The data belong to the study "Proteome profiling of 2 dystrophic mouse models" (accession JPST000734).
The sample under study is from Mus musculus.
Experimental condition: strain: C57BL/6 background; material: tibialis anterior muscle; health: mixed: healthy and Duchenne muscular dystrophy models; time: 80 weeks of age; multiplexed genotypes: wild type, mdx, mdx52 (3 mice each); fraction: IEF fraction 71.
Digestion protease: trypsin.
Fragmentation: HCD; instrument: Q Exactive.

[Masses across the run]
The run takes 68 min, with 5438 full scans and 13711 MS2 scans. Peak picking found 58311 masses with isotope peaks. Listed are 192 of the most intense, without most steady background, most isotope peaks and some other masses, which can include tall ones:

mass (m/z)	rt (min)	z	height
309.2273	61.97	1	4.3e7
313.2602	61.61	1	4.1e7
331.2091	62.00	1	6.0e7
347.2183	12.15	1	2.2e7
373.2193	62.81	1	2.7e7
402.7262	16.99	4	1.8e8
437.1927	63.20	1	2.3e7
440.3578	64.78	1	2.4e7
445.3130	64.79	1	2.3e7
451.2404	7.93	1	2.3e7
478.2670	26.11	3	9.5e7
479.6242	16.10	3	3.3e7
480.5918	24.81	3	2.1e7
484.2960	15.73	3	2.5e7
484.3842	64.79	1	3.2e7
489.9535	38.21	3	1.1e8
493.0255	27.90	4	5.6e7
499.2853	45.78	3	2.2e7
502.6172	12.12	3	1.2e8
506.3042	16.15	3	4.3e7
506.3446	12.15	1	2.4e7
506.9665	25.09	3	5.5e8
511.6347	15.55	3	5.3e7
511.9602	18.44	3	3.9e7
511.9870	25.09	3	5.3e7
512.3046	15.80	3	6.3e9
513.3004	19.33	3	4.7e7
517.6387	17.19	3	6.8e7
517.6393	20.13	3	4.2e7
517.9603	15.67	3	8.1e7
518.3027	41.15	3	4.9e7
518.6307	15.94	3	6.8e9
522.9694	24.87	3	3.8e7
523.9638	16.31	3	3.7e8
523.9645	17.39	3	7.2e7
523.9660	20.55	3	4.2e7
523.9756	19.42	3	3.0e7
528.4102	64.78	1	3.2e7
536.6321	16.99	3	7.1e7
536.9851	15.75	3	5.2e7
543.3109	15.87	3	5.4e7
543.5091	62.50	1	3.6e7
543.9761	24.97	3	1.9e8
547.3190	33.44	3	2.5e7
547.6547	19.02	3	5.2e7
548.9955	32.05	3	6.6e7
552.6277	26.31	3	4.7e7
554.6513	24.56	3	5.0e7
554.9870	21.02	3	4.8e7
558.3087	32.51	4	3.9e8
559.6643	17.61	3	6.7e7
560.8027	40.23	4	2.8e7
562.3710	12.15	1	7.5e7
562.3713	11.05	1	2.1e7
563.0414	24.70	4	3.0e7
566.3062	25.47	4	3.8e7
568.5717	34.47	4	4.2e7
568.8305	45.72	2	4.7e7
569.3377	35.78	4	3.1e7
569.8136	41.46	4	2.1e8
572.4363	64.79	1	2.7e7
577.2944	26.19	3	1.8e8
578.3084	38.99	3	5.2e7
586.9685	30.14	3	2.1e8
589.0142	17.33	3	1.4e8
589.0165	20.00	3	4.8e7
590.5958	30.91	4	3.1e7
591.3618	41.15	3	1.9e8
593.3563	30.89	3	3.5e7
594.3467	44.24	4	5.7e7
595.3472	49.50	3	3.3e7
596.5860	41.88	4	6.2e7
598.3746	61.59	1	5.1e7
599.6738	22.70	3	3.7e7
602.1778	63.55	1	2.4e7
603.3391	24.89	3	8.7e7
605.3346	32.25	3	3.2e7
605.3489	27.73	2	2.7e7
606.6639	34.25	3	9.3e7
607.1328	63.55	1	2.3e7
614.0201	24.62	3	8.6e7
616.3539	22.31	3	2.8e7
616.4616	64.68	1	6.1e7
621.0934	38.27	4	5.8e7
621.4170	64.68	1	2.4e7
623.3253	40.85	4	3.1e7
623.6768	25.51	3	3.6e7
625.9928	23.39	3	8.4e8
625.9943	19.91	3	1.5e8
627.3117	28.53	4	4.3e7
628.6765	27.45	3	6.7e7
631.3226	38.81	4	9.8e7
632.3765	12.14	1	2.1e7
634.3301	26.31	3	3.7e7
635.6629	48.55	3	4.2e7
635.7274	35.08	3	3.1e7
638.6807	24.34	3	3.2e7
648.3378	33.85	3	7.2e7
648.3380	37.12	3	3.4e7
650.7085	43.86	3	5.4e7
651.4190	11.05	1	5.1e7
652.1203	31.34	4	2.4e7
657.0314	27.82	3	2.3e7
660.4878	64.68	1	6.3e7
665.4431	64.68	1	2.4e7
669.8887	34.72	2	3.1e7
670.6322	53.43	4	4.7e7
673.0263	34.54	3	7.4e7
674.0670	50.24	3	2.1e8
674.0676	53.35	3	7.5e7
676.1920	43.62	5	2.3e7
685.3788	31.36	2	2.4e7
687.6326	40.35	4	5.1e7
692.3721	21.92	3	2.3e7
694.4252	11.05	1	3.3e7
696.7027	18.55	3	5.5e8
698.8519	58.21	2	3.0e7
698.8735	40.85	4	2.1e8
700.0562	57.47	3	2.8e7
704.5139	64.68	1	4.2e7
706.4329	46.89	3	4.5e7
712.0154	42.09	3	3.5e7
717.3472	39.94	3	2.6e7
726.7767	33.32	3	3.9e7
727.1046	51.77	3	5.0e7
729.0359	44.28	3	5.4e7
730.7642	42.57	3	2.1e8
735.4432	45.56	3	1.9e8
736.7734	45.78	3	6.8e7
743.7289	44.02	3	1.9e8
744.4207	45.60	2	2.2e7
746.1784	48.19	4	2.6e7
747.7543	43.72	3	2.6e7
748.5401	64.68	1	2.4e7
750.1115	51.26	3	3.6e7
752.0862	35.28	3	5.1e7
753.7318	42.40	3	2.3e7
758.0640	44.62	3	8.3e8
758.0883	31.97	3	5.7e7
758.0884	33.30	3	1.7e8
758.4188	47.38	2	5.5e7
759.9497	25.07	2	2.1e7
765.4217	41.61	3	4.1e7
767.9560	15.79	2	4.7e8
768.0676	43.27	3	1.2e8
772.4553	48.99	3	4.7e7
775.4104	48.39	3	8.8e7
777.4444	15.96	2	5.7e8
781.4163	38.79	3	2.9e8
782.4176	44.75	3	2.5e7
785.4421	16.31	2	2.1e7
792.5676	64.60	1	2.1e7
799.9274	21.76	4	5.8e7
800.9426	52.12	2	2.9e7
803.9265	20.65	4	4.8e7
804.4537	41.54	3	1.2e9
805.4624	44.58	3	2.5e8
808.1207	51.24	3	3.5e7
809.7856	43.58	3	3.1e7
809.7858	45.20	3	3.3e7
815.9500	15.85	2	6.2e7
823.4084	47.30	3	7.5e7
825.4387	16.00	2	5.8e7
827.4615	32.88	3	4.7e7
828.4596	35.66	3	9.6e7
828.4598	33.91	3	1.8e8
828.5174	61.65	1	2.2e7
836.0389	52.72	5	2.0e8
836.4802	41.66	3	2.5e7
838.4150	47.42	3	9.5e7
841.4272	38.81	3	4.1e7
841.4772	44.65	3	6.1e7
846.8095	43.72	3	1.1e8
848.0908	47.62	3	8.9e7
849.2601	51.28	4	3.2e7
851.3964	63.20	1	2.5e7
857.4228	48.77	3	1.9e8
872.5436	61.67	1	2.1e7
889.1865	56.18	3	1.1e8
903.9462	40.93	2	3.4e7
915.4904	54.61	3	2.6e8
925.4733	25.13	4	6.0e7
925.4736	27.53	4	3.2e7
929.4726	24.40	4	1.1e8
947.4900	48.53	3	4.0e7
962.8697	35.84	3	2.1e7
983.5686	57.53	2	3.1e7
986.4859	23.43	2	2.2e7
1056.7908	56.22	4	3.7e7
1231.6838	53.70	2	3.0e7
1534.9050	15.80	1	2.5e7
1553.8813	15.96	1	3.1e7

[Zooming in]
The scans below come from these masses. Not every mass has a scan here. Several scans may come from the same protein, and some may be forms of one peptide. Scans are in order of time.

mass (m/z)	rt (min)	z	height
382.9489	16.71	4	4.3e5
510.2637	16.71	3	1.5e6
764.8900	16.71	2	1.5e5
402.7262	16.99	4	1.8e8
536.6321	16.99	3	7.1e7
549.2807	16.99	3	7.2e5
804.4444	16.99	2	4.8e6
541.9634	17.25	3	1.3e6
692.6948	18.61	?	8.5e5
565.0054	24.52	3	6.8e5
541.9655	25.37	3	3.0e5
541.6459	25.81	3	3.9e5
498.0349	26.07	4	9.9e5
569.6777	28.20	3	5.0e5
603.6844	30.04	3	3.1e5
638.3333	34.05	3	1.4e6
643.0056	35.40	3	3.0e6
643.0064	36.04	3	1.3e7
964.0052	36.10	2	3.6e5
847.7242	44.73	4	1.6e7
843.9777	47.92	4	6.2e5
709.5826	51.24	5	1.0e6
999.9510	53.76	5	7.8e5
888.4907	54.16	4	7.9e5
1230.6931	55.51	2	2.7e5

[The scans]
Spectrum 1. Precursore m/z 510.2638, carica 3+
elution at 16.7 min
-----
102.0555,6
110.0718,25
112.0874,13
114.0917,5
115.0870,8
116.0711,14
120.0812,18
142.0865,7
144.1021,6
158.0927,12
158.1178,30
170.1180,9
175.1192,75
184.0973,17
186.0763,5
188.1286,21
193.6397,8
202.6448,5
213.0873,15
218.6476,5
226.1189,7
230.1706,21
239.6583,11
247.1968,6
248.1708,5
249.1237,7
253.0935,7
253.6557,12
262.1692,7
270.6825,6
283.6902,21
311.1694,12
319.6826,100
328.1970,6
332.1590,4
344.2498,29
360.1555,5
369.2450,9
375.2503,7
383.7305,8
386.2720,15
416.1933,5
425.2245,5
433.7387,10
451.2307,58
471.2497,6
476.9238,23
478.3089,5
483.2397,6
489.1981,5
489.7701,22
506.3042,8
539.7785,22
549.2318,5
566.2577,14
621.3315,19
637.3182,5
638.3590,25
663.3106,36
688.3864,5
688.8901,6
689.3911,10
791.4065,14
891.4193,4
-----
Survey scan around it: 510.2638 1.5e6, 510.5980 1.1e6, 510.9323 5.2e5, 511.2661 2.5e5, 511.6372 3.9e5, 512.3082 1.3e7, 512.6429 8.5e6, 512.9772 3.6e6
Best hit: (+229.16)-RHDK(+100.02)PDFER
Match confidence: highly likely, 90%
From: Titin (Ttn, A2ASS6)
Explained peaks: [(102.0555, "imm E"), (110.0718, "imm H"), (112.0874, "imm R-NH3"), (120.0812, "imm F"), (158.0927, "y_1-NH3+"), (175.1192, "y_1+"), (193.6397, "b_1++"), (213.0873, "PD internal"), (226.1189, "y_3++"), (230.1706, "whole tag"), (253.0935, "HD internal"), (253.6557, "b_2-NH3++"), (262.1692, "b_2++"), (311.1694, "b_3-NH3++"), (319.6826, "b_3++"), (332.1590, "y_5++"), (360.1555, "PDF internal"), (386.2720, "b_1+"), (425.2245, "b_4-NH3++"), (433.7387, "b_4++"), (451.2307, "y_3+"), (489.1981, "PDFE internal"), (506.3042, "b_2-NH3+"), (539.7785, "b_6++"), (549.2318, "y_4-NH3+"), (566.2577, "y_4+"), (621.3315, "b_3-NH3+"), (638.3590, "b_3+"), (663.3106, "y_5+"), (891.4193, "y_6+")]

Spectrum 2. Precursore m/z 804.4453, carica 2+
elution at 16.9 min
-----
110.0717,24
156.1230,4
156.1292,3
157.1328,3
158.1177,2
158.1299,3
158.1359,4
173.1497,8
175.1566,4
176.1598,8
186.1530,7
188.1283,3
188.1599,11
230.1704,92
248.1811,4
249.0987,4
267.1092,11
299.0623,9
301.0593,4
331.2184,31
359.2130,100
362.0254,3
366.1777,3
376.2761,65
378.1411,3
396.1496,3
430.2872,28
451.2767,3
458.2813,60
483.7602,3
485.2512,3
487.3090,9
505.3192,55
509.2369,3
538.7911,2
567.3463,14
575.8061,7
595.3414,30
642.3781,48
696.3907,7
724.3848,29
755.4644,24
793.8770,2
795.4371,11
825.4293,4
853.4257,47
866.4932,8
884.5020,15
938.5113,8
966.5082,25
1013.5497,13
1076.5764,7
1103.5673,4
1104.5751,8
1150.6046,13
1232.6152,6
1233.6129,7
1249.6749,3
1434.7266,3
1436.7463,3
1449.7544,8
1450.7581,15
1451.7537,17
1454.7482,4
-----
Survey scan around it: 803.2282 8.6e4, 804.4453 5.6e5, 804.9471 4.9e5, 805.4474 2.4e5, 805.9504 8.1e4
Best hit: (+229.16)-EVHEELHEK(+229.16)
Match confidence: almost certain, 99%
From: Titin (Ttn, A2ASS6)
Explained peaks: [(110.0717, "imm H"), (230.1704, "whole tag"), (249.0987, "HE-H2O internal"), (267.1092, "HE internal"), (331.2184, "a_1+"), (359.2130, "b_1+"), (366.1777, "VHE internal"), (376.2761, "y_1+"), (378.1411, "HEE-H2O internal"), (396.1496, "HEE internal"), (430.2872, "a_2+"), (458.2813, "b_2+"), (483.7602, "b_6++"), (487.3090, "y_2-H2O+"), (505.3192, "y_2+"), (509.2369, "HEEL internal"), (567.3463, "a_3+"), (575.8061, "y_7++"), (595.3414, "b_3+"), (642.3781, "y_3+"), (696.3907, "a_4+"), (724.3848, "b_4+"), (755.4644, "y_4+"), (795.4371, "prec-H2O++"), (825.4293, "a_5+"), (853.4257, "b_5+"), (866.4932, "y_5-H2O+"), (884.5020, "y_5+"), (938.5113, "a_6+"), (966.5082, "b_6+"), (1013.5497, "y_6+"), (1103.5673, "b_7+"), (1150.6046, "y_7+"), (1232.6152, "b_8+"), (1233.6129, "b_8+ iso1"), (1249.6749, "y_8+")]

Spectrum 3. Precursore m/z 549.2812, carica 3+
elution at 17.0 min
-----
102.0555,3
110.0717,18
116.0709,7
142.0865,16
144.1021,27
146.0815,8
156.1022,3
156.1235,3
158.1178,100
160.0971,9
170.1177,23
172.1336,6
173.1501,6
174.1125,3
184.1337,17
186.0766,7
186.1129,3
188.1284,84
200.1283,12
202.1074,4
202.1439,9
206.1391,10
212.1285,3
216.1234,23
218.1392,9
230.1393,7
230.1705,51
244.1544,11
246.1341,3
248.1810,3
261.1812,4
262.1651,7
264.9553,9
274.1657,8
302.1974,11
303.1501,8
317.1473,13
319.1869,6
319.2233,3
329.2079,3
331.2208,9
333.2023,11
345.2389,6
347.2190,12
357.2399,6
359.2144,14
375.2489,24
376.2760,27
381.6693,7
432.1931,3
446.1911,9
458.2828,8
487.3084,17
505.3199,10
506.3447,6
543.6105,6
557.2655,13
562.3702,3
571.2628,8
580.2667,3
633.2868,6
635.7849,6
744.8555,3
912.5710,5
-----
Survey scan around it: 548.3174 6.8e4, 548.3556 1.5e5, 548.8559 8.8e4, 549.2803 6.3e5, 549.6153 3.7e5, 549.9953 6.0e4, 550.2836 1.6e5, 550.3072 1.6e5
Best hit: no reliable match

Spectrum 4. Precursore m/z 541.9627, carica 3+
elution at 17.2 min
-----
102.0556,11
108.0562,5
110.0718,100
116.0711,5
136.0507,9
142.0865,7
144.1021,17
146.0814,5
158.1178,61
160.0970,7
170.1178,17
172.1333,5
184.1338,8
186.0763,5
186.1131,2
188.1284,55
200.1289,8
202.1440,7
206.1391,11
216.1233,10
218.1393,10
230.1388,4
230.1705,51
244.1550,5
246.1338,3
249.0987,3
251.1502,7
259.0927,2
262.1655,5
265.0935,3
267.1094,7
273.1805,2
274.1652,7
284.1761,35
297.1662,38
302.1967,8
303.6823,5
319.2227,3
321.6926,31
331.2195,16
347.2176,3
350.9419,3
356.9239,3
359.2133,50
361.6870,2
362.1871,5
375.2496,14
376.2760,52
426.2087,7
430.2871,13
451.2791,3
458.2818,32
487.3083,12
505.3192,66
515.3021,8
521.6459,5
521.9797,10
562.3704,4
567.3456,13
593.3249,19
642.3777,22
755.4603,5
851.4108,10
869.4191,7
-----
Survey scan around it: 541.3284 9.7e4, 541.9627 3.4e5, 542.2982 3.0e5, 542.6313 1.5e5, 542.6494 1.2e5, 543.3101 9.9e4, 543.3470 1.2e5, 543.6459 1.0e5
Relative to scan 2, this peptide measures about 15.99 Da heavier. Recurring here: that scan's b_1+, b_2+, y_1+, y_2+, y_3+ and y_4+. Shifted by that mass: that scan's b_5+ to 869.4191.
Best hit: (+229.16)-EVH(+15.99)EELHEK(+229.16)
Match confidence: more likely than not, 70%
From: Titin (Ttn, A2ASS6), if the peptide is right
Explained peaks: [(102.0556, "imm E"), (110.0718, "imm H"), (230.1705, "whole tag"), (244.1550, "y_2-H2O++"), (249.0987, "HE-H2O internal"), (251.1502, "LH internal"), (259.0927, "EE internal"), (267.1094, "HE internal"), (297.1662, "b_3-H2O++"), (321.6926, "y_3++"), (331.2195, "a_1+"), (359.2133, "b_1+"), (361.6870, "b_4-H2O++"), (376.2760, "y_1+"), (426.2087, "b_5-H2O++"), (430.2871, "a_2+"), (458.2818, "b_2+"), (487.3083, "y_2-H2O+"), (505.3192, "y_2+"), (593.3249, "b_3-H2O+"), (642.3777, "y_3+"), (755.4603, "y_4+"), (851.4108, "b_5-H2O+"), (869.4191, "b_5+")]

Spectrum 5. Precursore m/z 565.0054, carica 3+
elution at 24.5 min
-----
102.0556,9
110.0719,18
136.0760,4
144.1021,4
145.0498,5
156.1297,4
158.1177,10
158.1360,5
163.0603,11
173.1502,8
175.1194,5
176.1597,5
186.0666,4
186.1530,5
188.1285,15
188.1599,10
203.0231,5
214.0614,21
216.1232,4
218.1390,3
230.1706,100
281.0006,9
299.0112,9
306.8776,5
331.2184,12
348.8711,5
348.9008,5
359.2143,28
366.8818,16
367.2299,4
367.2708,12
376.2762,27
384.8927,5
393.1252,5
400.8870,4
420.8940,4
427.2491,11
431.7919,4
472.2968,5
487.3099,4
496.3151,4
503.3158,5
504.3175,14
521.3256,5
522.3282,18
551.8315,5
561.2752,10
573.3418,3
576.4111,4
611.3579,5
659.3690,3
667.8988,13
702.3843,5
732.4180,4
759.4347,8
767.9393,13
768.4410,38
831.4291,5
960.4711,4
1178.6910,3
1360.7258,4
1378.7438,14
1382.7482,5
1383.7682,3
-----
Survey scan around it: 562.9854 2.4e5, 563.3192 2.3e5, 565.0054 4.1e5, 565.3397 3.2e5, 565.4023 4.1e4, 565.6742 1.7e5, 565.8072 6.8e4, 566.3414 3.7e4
Best hit: (+229.16)-ELTEEEK(+229.16)K(+229.16)
Match confidence: almost certain, 99%
From: Titin (Ttn, A2ASS6)
Explained peaks: [(102.0556, "imm E"), (230.1706, "whole tag"), (331.2184, "a_1+"), (359.2143, "b_1+"), (367.2708, "y_2++"), (376.2762, "y_1+"), (431.7919, "y_3++"), (472.2968, "b_2+"), (487.3099, "y_4-H2O++"), (496.3151, "y_4++"), (551.8315, "y_5-H2O++"), (573.3418, "b_3+"), (611.3579, "y_6++"), (659.3690, "b_7++"), (667.8988, "y_7++"), (702.3843, "b_4+"), (831.4291, "b_5+"), (960.4711, "b_6+")]

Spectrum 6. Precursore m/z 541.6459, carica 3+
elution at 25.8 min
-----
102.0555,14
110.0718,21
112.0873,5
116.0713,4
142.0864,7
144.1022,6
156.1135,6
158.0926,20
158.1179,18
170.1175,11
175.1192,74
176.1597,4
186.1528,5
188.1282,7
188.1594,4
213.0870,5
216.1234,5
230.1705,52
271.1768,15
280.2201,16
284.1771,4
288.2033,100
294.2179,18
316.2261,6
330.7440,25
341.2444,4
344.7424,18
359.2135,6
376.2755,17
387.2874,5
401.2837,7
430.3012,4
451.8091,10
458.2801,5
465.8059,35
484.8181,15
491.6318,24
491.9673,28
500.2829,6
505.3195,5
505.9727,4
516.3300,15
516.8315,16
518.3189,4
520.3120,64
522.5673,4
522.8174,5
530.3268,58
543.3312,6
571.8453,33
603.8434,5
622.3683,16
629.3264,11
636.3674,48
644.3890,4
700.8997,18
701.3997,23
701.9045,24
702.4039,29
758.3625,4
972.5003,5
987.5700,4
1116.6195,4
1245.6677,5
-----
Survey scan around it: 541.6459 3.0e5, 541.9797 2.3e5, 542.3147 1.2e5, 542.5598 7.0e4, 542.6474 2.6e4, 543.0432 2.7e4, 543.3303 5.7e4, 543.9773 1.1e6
Best hit: (+229.16)-K(+229.16)TLEEM(+15.99)ELR
Match confidence: almost certain, 99%
From: ELKS/Rab6-interacting/CAST family member 1 (Erc1, Q99MI1) (or a close relative)
Explained peaks: [(102.0555, "imm E"), (112.0873, "imm R-NH3"), (158.0926, "y_1-NH3+"), (175.1192, "y_1+"), (230.1705, "whole tag"), (271.1768, "y_2-NH3+"), (288.2033, "y_2+"), (294.2179, "b_1++"), (344.7424, "b_2++"), (401.2837, "b_3++"), (465.8059, "b_4++"), (500.2829, "y_4-CH4SO+"), (520.3120, "prec-CH4SO+++"), (530.3268, "b_5++"), (603.8434, "b_6++"), (629.3264, "y_5-CH4SO+"), (972.5003, "y_8-CH4SO+")]

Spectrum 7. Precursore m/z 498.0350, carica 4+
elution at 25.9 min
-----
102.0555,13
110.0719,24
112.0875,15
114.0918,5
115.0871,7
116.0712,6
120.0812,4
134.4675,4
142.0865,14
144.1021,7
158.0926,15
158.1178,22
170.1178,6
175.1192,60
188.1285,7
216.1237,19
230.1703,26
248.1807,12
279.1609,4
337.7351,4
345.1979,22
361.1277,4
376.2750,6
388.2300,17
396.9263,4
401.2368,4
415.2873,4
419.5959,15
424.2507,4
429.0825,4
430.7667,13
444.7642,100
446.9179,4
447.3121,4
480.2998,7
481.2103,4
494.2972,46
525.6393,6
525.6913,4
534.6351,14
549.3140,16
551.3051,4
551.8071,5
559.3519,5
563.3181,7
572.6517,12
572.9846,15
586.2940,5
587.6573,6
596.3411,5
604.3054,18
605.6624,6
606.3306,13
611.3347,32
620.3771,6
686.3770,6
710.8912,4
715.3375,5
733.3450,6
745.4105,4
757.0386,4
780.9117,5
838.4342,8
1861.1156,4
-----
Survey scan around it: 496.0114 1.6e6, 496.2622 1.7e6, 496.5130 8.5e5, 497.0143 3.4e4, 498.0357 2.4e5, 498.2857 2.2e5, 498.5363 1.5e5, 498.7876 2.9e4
Best hit: (+229.16)-DK(+229.16)GEVIRESENVR
Match confidence: almost certain, 99%
From: Titin (Ttn, A2ASS6)
Explained peaks: [(102.0555, "imm E"), (112.0875, "imm R-NH3"), (158.0926, "y_1-NH3+"), (175.1192, "y_1+"), (230.1703, "whole tag"), (345.1979, "b_1+"), (388.2300, "y_3+"), (415.2873, "K(+229.16)G internal"), (419.5959, "b_7+++"), (444.7642, "b_4++"), (494.2972, "b_5++"), (534.6351, "b_10+++"), (551.3051, "y_9++"), (551.8071, "y_9++ iso1"), (572.6517, "b_11+++"), (572.9846, "b_11+++ iso1"), (586.2940, "y_5-H2O+"), (604.3054, "y_5+"), (620.3771, "b_7-NH3++"), (715.3375, "y_6-H2O+"), (733.3450, "y_6+")]

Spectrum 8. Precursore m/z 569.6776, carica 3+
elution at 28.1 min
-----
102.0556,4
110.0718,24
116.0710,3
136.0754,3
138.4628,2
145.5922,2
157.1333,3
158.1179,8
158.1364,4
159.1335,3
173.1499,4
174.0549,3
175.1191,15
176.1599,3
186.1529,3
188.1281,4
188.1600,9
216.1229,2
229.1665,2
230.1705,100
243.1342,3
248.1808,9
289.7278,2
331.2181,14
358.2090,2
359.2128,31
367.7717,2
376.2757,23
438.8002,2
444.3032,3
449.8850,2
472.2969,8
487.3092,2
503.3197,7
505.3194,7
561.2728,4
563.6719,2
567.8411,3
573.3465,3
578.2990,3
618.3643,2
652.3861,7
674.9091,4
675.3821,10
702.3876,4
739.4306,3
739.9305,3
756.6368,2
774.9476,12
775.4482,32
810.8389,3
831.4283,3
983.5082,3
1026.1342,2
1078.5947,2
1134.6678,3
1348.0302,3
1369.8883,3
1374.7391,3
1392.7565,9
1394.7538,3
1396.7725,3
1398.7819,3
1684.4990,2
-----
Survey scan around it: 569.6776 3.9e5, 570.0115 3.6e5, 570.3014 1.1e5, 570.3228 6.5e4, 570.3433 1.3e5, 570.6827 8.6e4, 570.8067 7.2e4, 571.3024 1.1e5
Compared with scan 5, the neutral mass is about 14.02 Da heavier. The peaks in common include that scan's b_1+, b_2+, b_3+, b_4+, b_5+ and y_1+. Shifted by that mass, divided by the ion's charge: that scan's y_3++ to 438.8002, y_4++ to 503.3197, y_6++ to 618.3643, y_7++ to 674.9091.
Best hit: (+229.16)-ELTEEE(+14.02)K(+229.16)K(+229.16)
Match confidence: highly likely, 90%
From: Titin (Ttn, A2ASS6)
Explained peaks: [(102.0556, "imm E"), (230.1705, "whole tag"), (331.2181, "a_1+"), (359.2128, "b_1+"), (376.2757, "y_1+"), (438.8002, "y_3++"), (444.3032, "a_2+"), (472.2969, "b_2+"), (503.3197, "y_4++"), (563.6719, "prec-H2O+++"), (567.8411, "y_5++"), (573.3465, "b_3+"), (618.3643, "y_6++"), (674.9091, "y_7++"), (702.3876, "b_4+"), (831.4283, "b_5+"), (1134.6678, "y_5+")]

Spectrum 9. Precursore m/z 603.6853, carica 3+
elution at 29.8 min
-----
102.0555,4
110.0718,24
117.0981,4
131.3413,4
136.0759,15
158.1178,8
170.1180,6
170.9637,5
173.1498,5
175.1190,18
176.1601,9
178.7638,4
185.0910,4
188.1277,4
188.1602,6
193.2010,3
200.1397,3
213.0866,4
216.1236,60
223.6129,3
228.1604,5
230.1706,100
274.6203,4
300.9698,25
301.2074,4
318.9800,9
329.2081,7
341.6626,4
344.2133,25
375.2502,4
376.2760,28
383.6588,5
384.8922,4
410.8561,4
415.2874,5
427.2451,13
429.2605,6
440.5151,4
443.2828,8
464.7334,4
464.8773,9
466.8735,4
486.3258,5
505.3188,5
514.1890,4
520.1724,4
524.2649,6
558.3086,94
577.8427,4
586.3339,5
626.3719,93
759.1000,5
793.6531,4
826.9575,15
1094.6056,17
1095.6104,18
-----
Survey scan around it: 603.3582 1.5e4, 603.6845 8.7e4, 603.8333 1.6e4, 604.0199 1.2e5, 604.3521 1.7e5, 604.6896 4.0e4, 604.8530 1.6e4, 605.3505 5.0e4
Best hit: (+229.16)-NVDPK(+229.16)EYEK(+229.16)
Match confidence: almost certain, 98%
From: Titin (Ttn, A2ASS6)
Explained peaks: [(102.0555, "imm E"), (136.0759, "imm Y"), (230.1706, "whole tag"), (344.2133, "b_1+"), (376.2760, "y_1+"), (415.2874, "a_2+"), (443.2828, "b_2+"), (505.3188, "y_2+"), (558.3086, "b_3+"), (577.8427, "y_5++"), (626.3719, "y_6++")]

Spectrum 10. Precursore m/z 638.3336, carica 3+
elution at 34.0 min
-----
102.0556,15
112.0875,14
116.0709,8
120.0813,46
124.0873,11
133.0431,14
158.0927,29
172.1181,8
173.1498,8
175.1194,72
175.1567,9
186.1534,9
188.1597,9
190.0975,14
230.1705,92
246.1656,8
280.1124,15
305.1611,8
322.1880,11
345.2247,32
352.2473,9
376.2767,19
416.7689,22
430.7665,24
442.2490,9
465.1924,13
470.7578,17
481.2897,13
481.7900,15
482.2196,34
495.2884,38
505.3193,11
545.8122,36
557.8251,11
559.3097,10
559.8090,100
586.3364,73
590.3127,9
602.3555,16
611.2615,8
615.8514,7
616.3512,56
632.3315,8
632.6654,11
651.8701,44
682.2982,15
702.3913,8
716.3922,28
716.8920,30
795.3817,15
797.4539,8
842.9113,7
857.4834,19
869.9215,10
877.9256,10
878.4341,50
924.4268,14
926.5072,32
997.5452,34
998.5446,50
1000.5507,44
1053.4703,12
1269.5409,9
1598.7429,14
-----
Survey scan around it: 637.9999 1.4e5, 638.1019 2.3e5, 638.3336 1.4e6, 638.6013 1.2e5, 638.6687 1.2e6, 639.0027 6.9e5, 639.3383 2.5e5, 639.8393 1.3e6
Best hit: (+229.16)-GK(+229.16)SEEELAEC(+57.02)FR
Match confidence: almost certain, 99%
From: Troponin C, skeletal muscle (Tnnc2, P20801)
Explained peaks: [(102.0556, "imm E"), (112.0875, "imm R-NH3"), (120.0813, "imm F"), (133.0431, "imm C(cam)"), (158.0927, "y_1-NH3+"), (175.1194, "y_1+"), (230.1705, "whole tag"), (305.1611, "y_2-NH3+"), (322.1880, "y_2+"), (430.7665, "b_4++"), (465.1924, "y_3-NH3+"), (482.2196, "y_3+"), (495.2884, "b_5++"), (559.8090, "b_6++"), (611.2615, "y_4+"), (616.3512, "b_7++"), (632.3315, "prec-H2O+++"), (632.6654, "prec-H2O+++ iso1"), (651.8701, "b_8++"), (682.2982, "y_5+"), (716.3922, "b_9++"), (716.8920, "b_9++ iso1"), (795.3817, "y_6+"), (924.4268, "y_7+"), (1053.4703, "y_8+"), (1269.5409, "y_10+")]

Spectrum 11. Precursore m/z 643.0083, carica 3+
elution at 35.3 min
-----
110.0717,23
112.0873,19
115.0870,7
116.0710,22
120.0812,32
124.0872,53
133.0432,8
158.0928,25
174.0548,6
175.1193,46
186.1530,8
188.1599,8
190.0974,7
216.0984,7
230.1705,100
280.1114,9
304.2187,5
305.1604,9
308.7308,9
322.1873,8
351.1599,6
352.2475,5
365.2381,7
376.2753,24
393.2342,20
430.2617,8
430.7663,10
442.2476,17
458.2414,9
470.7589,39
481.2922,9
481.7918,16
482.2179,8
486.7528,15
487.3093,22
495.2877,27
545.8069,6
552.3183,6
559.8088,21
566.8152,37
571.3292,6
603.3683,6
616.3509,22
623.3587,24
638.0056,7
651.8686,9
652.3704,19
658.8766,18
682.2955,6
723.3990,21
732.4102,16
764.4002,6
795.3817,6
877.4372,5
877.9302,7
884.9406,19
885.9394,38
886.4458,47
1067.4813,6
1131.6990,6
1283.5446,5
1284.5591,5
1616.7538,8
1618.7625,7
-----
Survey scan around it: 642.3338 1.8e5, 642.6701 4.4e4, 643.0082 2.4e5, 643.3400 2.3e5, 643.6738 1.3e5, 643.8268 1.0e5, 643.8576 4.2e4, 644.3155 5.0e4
Compared with scan 10, the neutral mass is about 14.02 Da heavier. The peaks in common include that scan's b_4++, b_5++, y_1+, y_2+, y_3+, y_5+ and y_6+. Shifted by that mass, divided by the ion's charge: that scan's b_6++ to 566.8152, b_7++ to 623.3587, b_8++ to 658.8766, b_9++ to 723.3990, y_8+ to 1067.4813.
Best hit: (+229.16)-GK(+229.16)SEEE(+14.02)LAEC(+57.02)FR
Match confidence: highly likely, 85%
From: Troponin C, skeletal muscle (Tnnc2, P20801)
Explained peaks: [(112.0873, "imm R-NH3"), (120.0812, "imm F"), (133.0432, "imm C(cam)"), (158.0928, "y_1-NH3+"), (175.1193, "y_1+"), (230.1705, "whole tag"), (305.1604, "y_2-NH3+"), (322.1873, "y_2+"), (430.7663, "b_4++"), (482.2179, "y_3+"), (495.2877, "b_5++"), (566.8152, "b_6++"), (623.3587, "b_7++"), (658.8766, "b_8++"), (682.2955, "y_5+"), (723.3990, "b_9++"), (795.3817, "y_6+"), (1067.4813, "y_8+")]

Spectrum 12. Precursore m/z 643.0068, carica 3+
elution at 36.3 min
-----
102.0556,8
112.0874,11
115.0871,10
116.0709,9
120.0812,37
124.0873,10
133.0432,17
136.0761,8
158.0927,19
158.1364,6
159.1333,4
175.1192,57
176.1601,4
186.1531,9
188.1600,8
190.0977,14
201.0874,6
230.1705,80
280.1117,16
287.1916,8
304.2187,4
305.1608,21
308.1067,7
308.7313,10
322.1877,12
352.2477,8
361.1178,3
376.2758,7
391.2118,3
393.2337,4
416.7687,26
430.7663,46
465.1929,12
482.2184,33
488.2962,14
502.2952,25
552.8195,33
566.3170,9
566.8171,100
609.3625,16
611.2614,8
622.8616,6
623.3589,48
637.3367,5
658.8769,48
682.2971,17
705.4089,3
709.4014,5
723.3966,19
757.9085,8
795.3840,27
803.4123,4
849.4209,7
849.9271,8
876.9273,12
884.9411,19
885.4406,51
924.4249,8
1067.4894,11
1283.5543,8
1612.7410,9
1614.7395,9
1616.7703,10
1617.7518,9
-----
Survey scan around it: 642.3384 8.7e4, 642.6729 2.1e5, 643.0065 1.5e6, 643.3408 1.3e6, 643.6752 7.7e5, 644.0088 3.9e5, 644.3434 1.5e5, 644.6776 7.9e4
Same precursor as scan 11. A modification may sit on another residue here, which would move the fragments between the two sites. Recurring here: that scan's b_8++, b_9++, y_1+, y_2+, y_3+, y_5+, y_6+ and y_8+.
Best hit: (+229.16)-GK(+229.16)SEE(+14.02)ELAEC(+57.02)FR
Match confidence: highly likely, 90%
From: Troponin C, skeletal muscle (Tnnc2, P20801)
Explained peaks: [(102.0556, "imm E"), (112.0874, "imm R-NH3"), (120.0812, "imm F"), (133.0432, "imm C(cam)"), (158.0927, "y_1-NH3+"), (175.1192, "y_1+"), (201.0874, "AE internal"), (230.1705, "whole tag"), (280.1117, "C(+57.02)F-CO internal"), (287.1916, "b_1+"), (305.1608, "y_2-NH3+"), (308.1067, "C(+57.02)F internal"), (322.1877, "y_2+"), (361.1178, "AEC(+57.02) internal"), (430.7663, "b_4++"), (465.1929, "y_3-NH3+"), (482.2184, "y_3+"), (502.2952, "b_5++"), (566.8171, "b_6++"), (611.2614, "y_4+"), (623.3589, "b_7++"), (658.8769, "b_8++"), (682.2971, "y_5+"), (723.3966, "b_9++"), (795.3840, "y_6+"), (803.4123, "b_10++"), (924.4249, "y_7+"), (1067.4894, "y_8+"), (1283.5543, "y_10+")]

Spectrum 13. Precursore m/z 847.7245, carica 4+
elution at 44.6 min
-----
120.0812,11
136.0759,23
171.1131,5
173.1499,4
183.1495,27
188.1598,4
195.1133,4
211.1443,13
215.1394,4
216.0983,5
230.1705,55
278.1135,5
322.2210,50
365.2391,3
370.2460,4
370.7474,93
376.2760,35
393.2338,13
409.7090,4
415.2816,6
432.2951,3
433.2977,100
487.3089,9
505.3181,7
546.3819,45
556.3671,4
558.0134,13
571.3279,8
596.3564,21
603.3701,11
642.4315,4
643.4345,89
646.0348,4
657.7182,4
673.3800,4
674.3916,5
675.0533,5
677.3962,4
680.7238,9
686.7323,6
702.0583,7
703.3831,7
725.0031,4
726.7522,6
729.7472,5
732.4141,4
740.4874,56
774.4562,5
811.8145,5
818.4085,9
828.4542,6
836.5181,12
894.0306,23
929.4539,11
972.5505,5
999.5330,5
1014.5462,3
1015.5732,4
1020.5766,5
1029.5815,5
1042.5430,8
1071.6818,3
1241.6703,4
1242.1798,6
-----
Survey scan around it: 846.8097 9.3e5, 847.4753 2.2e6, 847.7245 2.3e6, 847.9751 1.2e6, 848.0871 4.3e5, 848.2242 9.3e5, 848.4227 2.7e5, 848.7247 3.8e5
Best hit: (+229.16)-LK(+229.16)EIEK(+229.16)QDDM(+15.99)TSFYNTPPLGK(+229.16) picked at isotope +1
Match confidence: highly likely, 90%
From: Phosphorylase b kinase regulatory subunit beta (Phkb, Q7TSH2)
Explained peaks: [(120.0812, "imm F"), (136.0759, "imm Y"), (171.1131, "LG internal"), (183.1495, "PL-CO internal"), (195.1133, "PP internal"), (211.1443, "PL internal"), (216.0983, "NT internal"), (230.1705, "whole tag"), (278.1135, "YN internal"), (322.2210, "y_4++"), (370.7474, "y_5++"), (376.2760, "y_1+"), (415.2816, "b_3++"), (433.2977, "y_2+"), (487.3089, "K(+229.16)E internal"), (546.3819, "y_3+"), (558.0134, "b_8+++"), (596.3564, "b_9+++"), (643.4345, "y_4+"), (740.4874, "y_5+"), (836.5181, "b_8++"), (894.0306, "b_9++"), (1071.6818, "b_5+")]

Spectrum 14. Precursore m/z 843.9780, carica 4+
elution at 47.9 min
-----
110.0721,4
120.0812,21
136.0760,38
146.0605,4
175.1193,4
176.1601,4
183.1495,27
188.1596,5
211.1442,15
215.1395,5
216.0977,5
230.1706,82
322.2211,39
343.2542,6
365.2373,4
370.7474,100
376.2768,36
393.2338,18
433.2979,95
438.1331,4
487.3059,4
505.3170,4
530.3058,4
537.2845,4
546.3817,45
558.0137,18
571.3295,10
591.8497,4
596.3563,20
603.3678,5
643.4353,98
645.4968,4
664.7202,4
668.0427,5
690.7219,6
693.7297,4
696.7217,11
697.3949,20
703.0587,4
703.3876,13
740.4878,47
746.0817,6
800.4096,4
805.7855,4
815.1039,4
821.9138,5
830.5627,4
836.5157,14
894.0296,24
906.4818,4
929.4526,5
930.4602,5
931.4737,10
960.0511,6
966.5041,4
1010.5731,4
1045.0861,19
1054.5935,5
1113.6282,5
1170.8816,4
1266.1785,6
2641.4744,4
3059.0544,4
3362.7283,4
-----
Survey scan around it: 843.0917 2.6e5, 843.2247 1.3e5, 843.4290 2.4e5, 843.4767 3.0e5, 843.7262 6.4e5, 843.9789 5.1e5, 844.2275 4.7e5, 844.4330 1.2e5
Best hit: (+229.16)-LK(+229.16)EIEK(+229.16)QDDMTSFYNTPPLGK(+229.16) picked at isotope +2
Match confidence: highly likely, 90%
From: Phosphorylase b kinase regulatory subunit beta (Phkb, Q7TSH2)
Explained peaks: [(120.0812, "imm F"), (136.0760, "imm Y"), (183.1495, "PL-CO internal"), (211.1442, "PL internal"), (216.0977, "NT internal"), (230.1706, "whole tag"), (322.2211, "y_4++"), (343.2542, "b_1+"), (370.7474, "y_5++"), (376.2768, "y_1+"), (433.2979, "y_2+"), (487.3059, "K(+229.16)E internal"), (546.3817, "y_3+"), (558.0137, "b_8+++"), (596.3563, "b_9+++"), (643.4353, "y_4+"), (740.4878, "y_5+"), (836.5157, "b_8++"), (894.0296, "b_9++"), (1045.0861, "b_12-NH3++")]

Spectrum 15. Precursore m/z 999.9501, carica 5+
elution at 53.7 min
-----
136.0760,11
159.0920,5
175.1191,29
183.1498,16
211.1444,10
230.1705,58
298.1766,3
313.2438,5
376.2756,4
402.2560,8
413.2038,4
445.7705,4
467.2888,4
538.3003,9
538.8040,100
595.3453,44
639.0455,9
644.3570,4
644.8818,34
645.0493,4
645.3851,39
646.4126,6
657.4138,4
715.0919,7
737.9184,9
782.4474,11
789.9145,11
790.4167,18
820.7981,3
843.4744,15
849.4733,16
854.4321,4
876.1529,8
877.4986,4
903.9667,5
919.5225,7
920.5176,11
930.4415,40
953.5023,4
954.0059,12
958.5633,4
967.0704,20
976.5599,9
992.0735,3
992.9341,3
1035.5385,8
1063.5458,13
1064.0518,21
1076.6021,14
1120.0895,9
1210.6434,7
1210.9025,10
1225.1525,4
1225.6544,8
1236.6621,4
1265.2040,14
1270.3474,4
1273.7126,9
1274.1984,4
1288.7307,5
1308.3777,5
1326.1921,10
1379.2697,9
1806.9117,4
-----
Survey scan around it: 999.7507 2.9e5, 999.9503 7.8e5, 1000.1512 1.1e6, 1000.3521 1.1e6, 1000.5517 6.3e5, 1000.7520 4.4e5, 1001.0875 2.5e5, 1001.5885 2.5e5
Best hit: (+229.16)-SK(+229.16)ESADLVWTK(+229.16)PLSDGGSPILGYVVEYQK(+229.16)PGTAQWDR picked at isotope +1
Match confidence: almost certain, 99%
From: Titin (Ttn, A2ASS6)
Explained peaks: [(136.0760, "imm Y"), (159.0920, "imm W"), (175.1191, "y_1+"), (183.1498, "PL-CO internal"), (211.1444, "PL internal"), (230.1705, "whole tag"), (298.1766, "PLS internal"), (402.2560, "b_3++"), (413.2038, "PLSD internal"), (445.7705, "b_4++"), (538.8040, "b_6++"), (595.3453, "b_7++"), (644.3570, "y_9++"), (644.8818, "b_8++"), (645.0493, "b_11+++"), (645.3851, "b_11+++ iso1"), (715.0919, "b_13+++"), (737.9184, "b_9++"), (782.4474, "b_15+++"), (789.9145, "y_11++"), (790.4167, "y_11++ iso1"), (849.4733, "b_18+++"), (854.4321, "y_12++"), (903.9667, "y_13++"), (919.5225, "b_20+++"), (930.4415, "y_8+"), (953.5023, "y_14++"), (954.0059, "y_14++ iso1"), (958.5633, "b_11-NH3++"), (967.0704, "b_11++"), (1063.5458, "y_16++"), (1064.0518, "y_16++ iso1"), (1076.6021, "b_6+"), (1120.0895, "y_17++"), (1225.1525, "y_19++"), (1225.6544, "y_19++ iso1"), (1236.6621, "b_28+++"), (1265.2040, "b_18-NH3++"), (1273.7126, "b_18++"), (1288.7307, "b_8+"), (1806.9117, "y_13+")]

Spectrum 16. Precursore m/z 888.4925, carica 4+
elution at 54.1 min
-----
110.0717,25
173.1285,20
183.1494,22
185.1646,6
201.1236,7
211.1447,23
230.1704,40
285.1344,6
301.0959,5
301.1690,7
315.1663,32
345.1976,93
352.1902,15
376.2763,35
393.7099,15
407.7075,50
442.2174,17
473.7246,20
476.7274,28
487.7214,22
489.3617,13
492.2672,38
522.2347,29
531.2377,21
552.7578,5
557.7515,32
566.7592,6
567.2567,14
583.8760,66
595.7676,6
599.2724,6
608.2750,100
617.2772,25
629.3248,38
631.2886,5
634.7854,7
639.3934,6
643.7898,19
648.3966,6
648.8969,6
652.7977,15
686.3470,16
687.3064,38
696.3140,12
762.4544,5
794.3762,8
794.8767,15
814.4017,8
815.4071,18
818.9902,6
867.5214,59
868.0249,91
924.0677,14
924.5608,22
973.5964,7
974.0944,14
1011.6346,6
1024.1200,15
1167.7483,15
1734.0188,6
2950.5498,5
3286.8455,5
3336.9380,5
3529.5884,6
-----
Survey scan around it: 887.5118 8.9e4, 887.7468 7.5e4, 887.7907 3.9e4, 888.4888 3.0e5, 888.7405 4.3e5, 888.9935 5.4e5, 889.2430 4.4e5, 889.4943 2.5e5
Best hit: (+229.16)-N(+0.98)FHGQC(+57.02)SATASLTVLPLVEEPPREVVLK(+229.16)
Match confidence: almost certain, 99%
From: Titin (Ttn, A2ASS6)
Explained peaks: [(110.0717, "imm H"), (173.1285, "SL-CO internal"), (183.1494, "LP-CO internal"), (201.1236, "SL internal"), (211.1447, "LP internal"), (230.1704, "whole tag"), (285.1344, "FH internal"), (315.1663, "b_3++"), (345.1976, "b_1+"), (376.2763, "y_1+"), (407.7075, "b_5++"), (487.7214, "b_6++"), (489.3617, "y_2+"), (492.2672, "b_2+"), (522.2347, "b_7-H2O++"), (531.2377, "b_7++"), (557.7515, "b_8-H2O++"), (566.7592, "b_8++"), (583.8760, "y_8++"), (608.2750, "b_9-H2O++"), (617.2772, "b_9++"), (629.3248, "b_3+"), (639.3934, "y_9-H2O++"), (643.7898, "b_10-H2O++"), (648.3966, "y_9++"), (648.8969, "y_9++ iso1"), (652.7977, "b_10++"), (686.3470, "b_4+"), (687.3064, "b_11-H2O++"), (696.3140, "b_11++"), (762.4544, "y_11++"), (794.3762, "b_13-H2O++"), (794.8767, "b_13-NH3++"), (814.4017, "b_5+"), (818.9902, "y_12++"), (867.5214, "y_13++"), (868.0249, "y_13++ iso1"), (924.0677, "y_14++"), (973.5964, "y_15++"), (974.0944, "y_15++ iso1"), (1024.1200, "y_16++"), (1734.0188, "y_13+")]

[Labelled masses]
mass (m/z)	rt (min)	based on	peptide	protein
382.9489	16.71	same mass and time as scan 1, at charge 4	(+229.16)-RHDK(+100.02)PDFER	Ttn
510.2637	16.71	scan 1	(+229.16)-RHDK(+100.02)PDFER	Ttn
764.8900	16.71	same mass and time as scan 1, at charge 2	(+229.16)-RHDK(+100.02)PDFER	Ttn
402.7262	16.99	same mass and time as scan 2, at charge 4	(+229.16)-EVHEELHEK(+229.16)	Ttn
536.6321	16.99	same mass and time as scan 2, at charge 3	(+229.16)-EVHEELHEK(+229.16)	Ttn
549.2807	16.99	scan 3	unknown	-
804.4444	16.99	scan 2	(+229.16)-EVHEELHEK(+229.16)	Ttn
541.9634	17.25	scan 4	(+229.16)-EVH(+15.99)EELHEK(+229.16) (uncertain)	Ttn, if the peptide is right
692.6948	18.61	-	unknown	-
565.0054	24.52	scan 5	(+229.16)-ELTEEEK(+229.16)K(+229.16)	Ttn
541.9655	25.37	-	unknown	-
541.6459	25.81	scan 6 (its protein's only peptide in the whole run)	(+229.16)-K(+229.16)TLEEM(+15.99)ELR	Erc1 (or a close relative) (rests on one peptide)
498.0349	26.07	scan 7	(+229.16)-DK(+229.16)GEVIRESENVR	Ttn
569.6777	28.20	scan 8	(+229.16)-ELTEEE(+14.02)K(+229.16)K(+229.16)	Ttn
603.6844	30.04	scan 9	(+229.16)-NVDPK(+229.16)EYEK(+229.16)	Ttn
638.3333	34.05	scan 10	(+229.16)-GK(+229.16)SEEELAEC(+57.02)FR	Tnnc2
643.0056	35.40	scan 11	(+229.16)-GK(+229.16)SEEE(+14.02)LAEC(+57.02)FR	Tnnc2
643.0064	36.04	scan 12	(+229.16)-GK(+229.16)SEE(+14.02)ELAEC(+57.02)FR	Tnnc2
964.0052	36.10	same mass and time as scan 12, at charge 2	(+229.16)-GK(+229.16)SEE(+14.02)ELAEC(+57.02)FR	Tnnc2
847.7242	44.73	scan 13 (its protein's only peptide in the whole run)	(+229.16)-LK(+229.16)EIEK(+229.16)QDDM(+15.99)TSFYNTPPLGK(+229.16) picked at isotope +1	Phkb (rests on one peptide)
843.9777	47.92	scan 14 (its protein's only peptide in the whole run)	(+229.16)-LK(+229.16)EIEK(+229.16)QDDMTSFYNTPPLGK(+229.16) picked at isotope +2	Phkb (rests on one peptide)
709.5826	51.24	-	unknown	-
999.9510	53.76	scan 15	(+229.16)-SK(+229.16)ESADLVWTK(+229.16)PLSDGGSPILGYVVEYQK(+229.16)PGTAQWDR picked at isotope +1	Ttn
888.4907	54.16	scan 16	(+229.16)-N(+0.98)FHGQC(+57.02)SATASLTVLPLVEEPPREVVLK(+229.16)	Ttn
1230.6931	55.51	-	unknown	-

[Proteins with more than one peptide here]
- Scans 1, 2, 5, 7, 8, 9, 15 and 16: 7 peptides of Titin (Ttn, A2ASS6). These scans cover residues 2050-2057, 7475-7487, 9473-9481, 10042-10050, 17124-17132, 19605-19641 and 34999-35026 of its 35213 residues. Scan 4 may belong here too.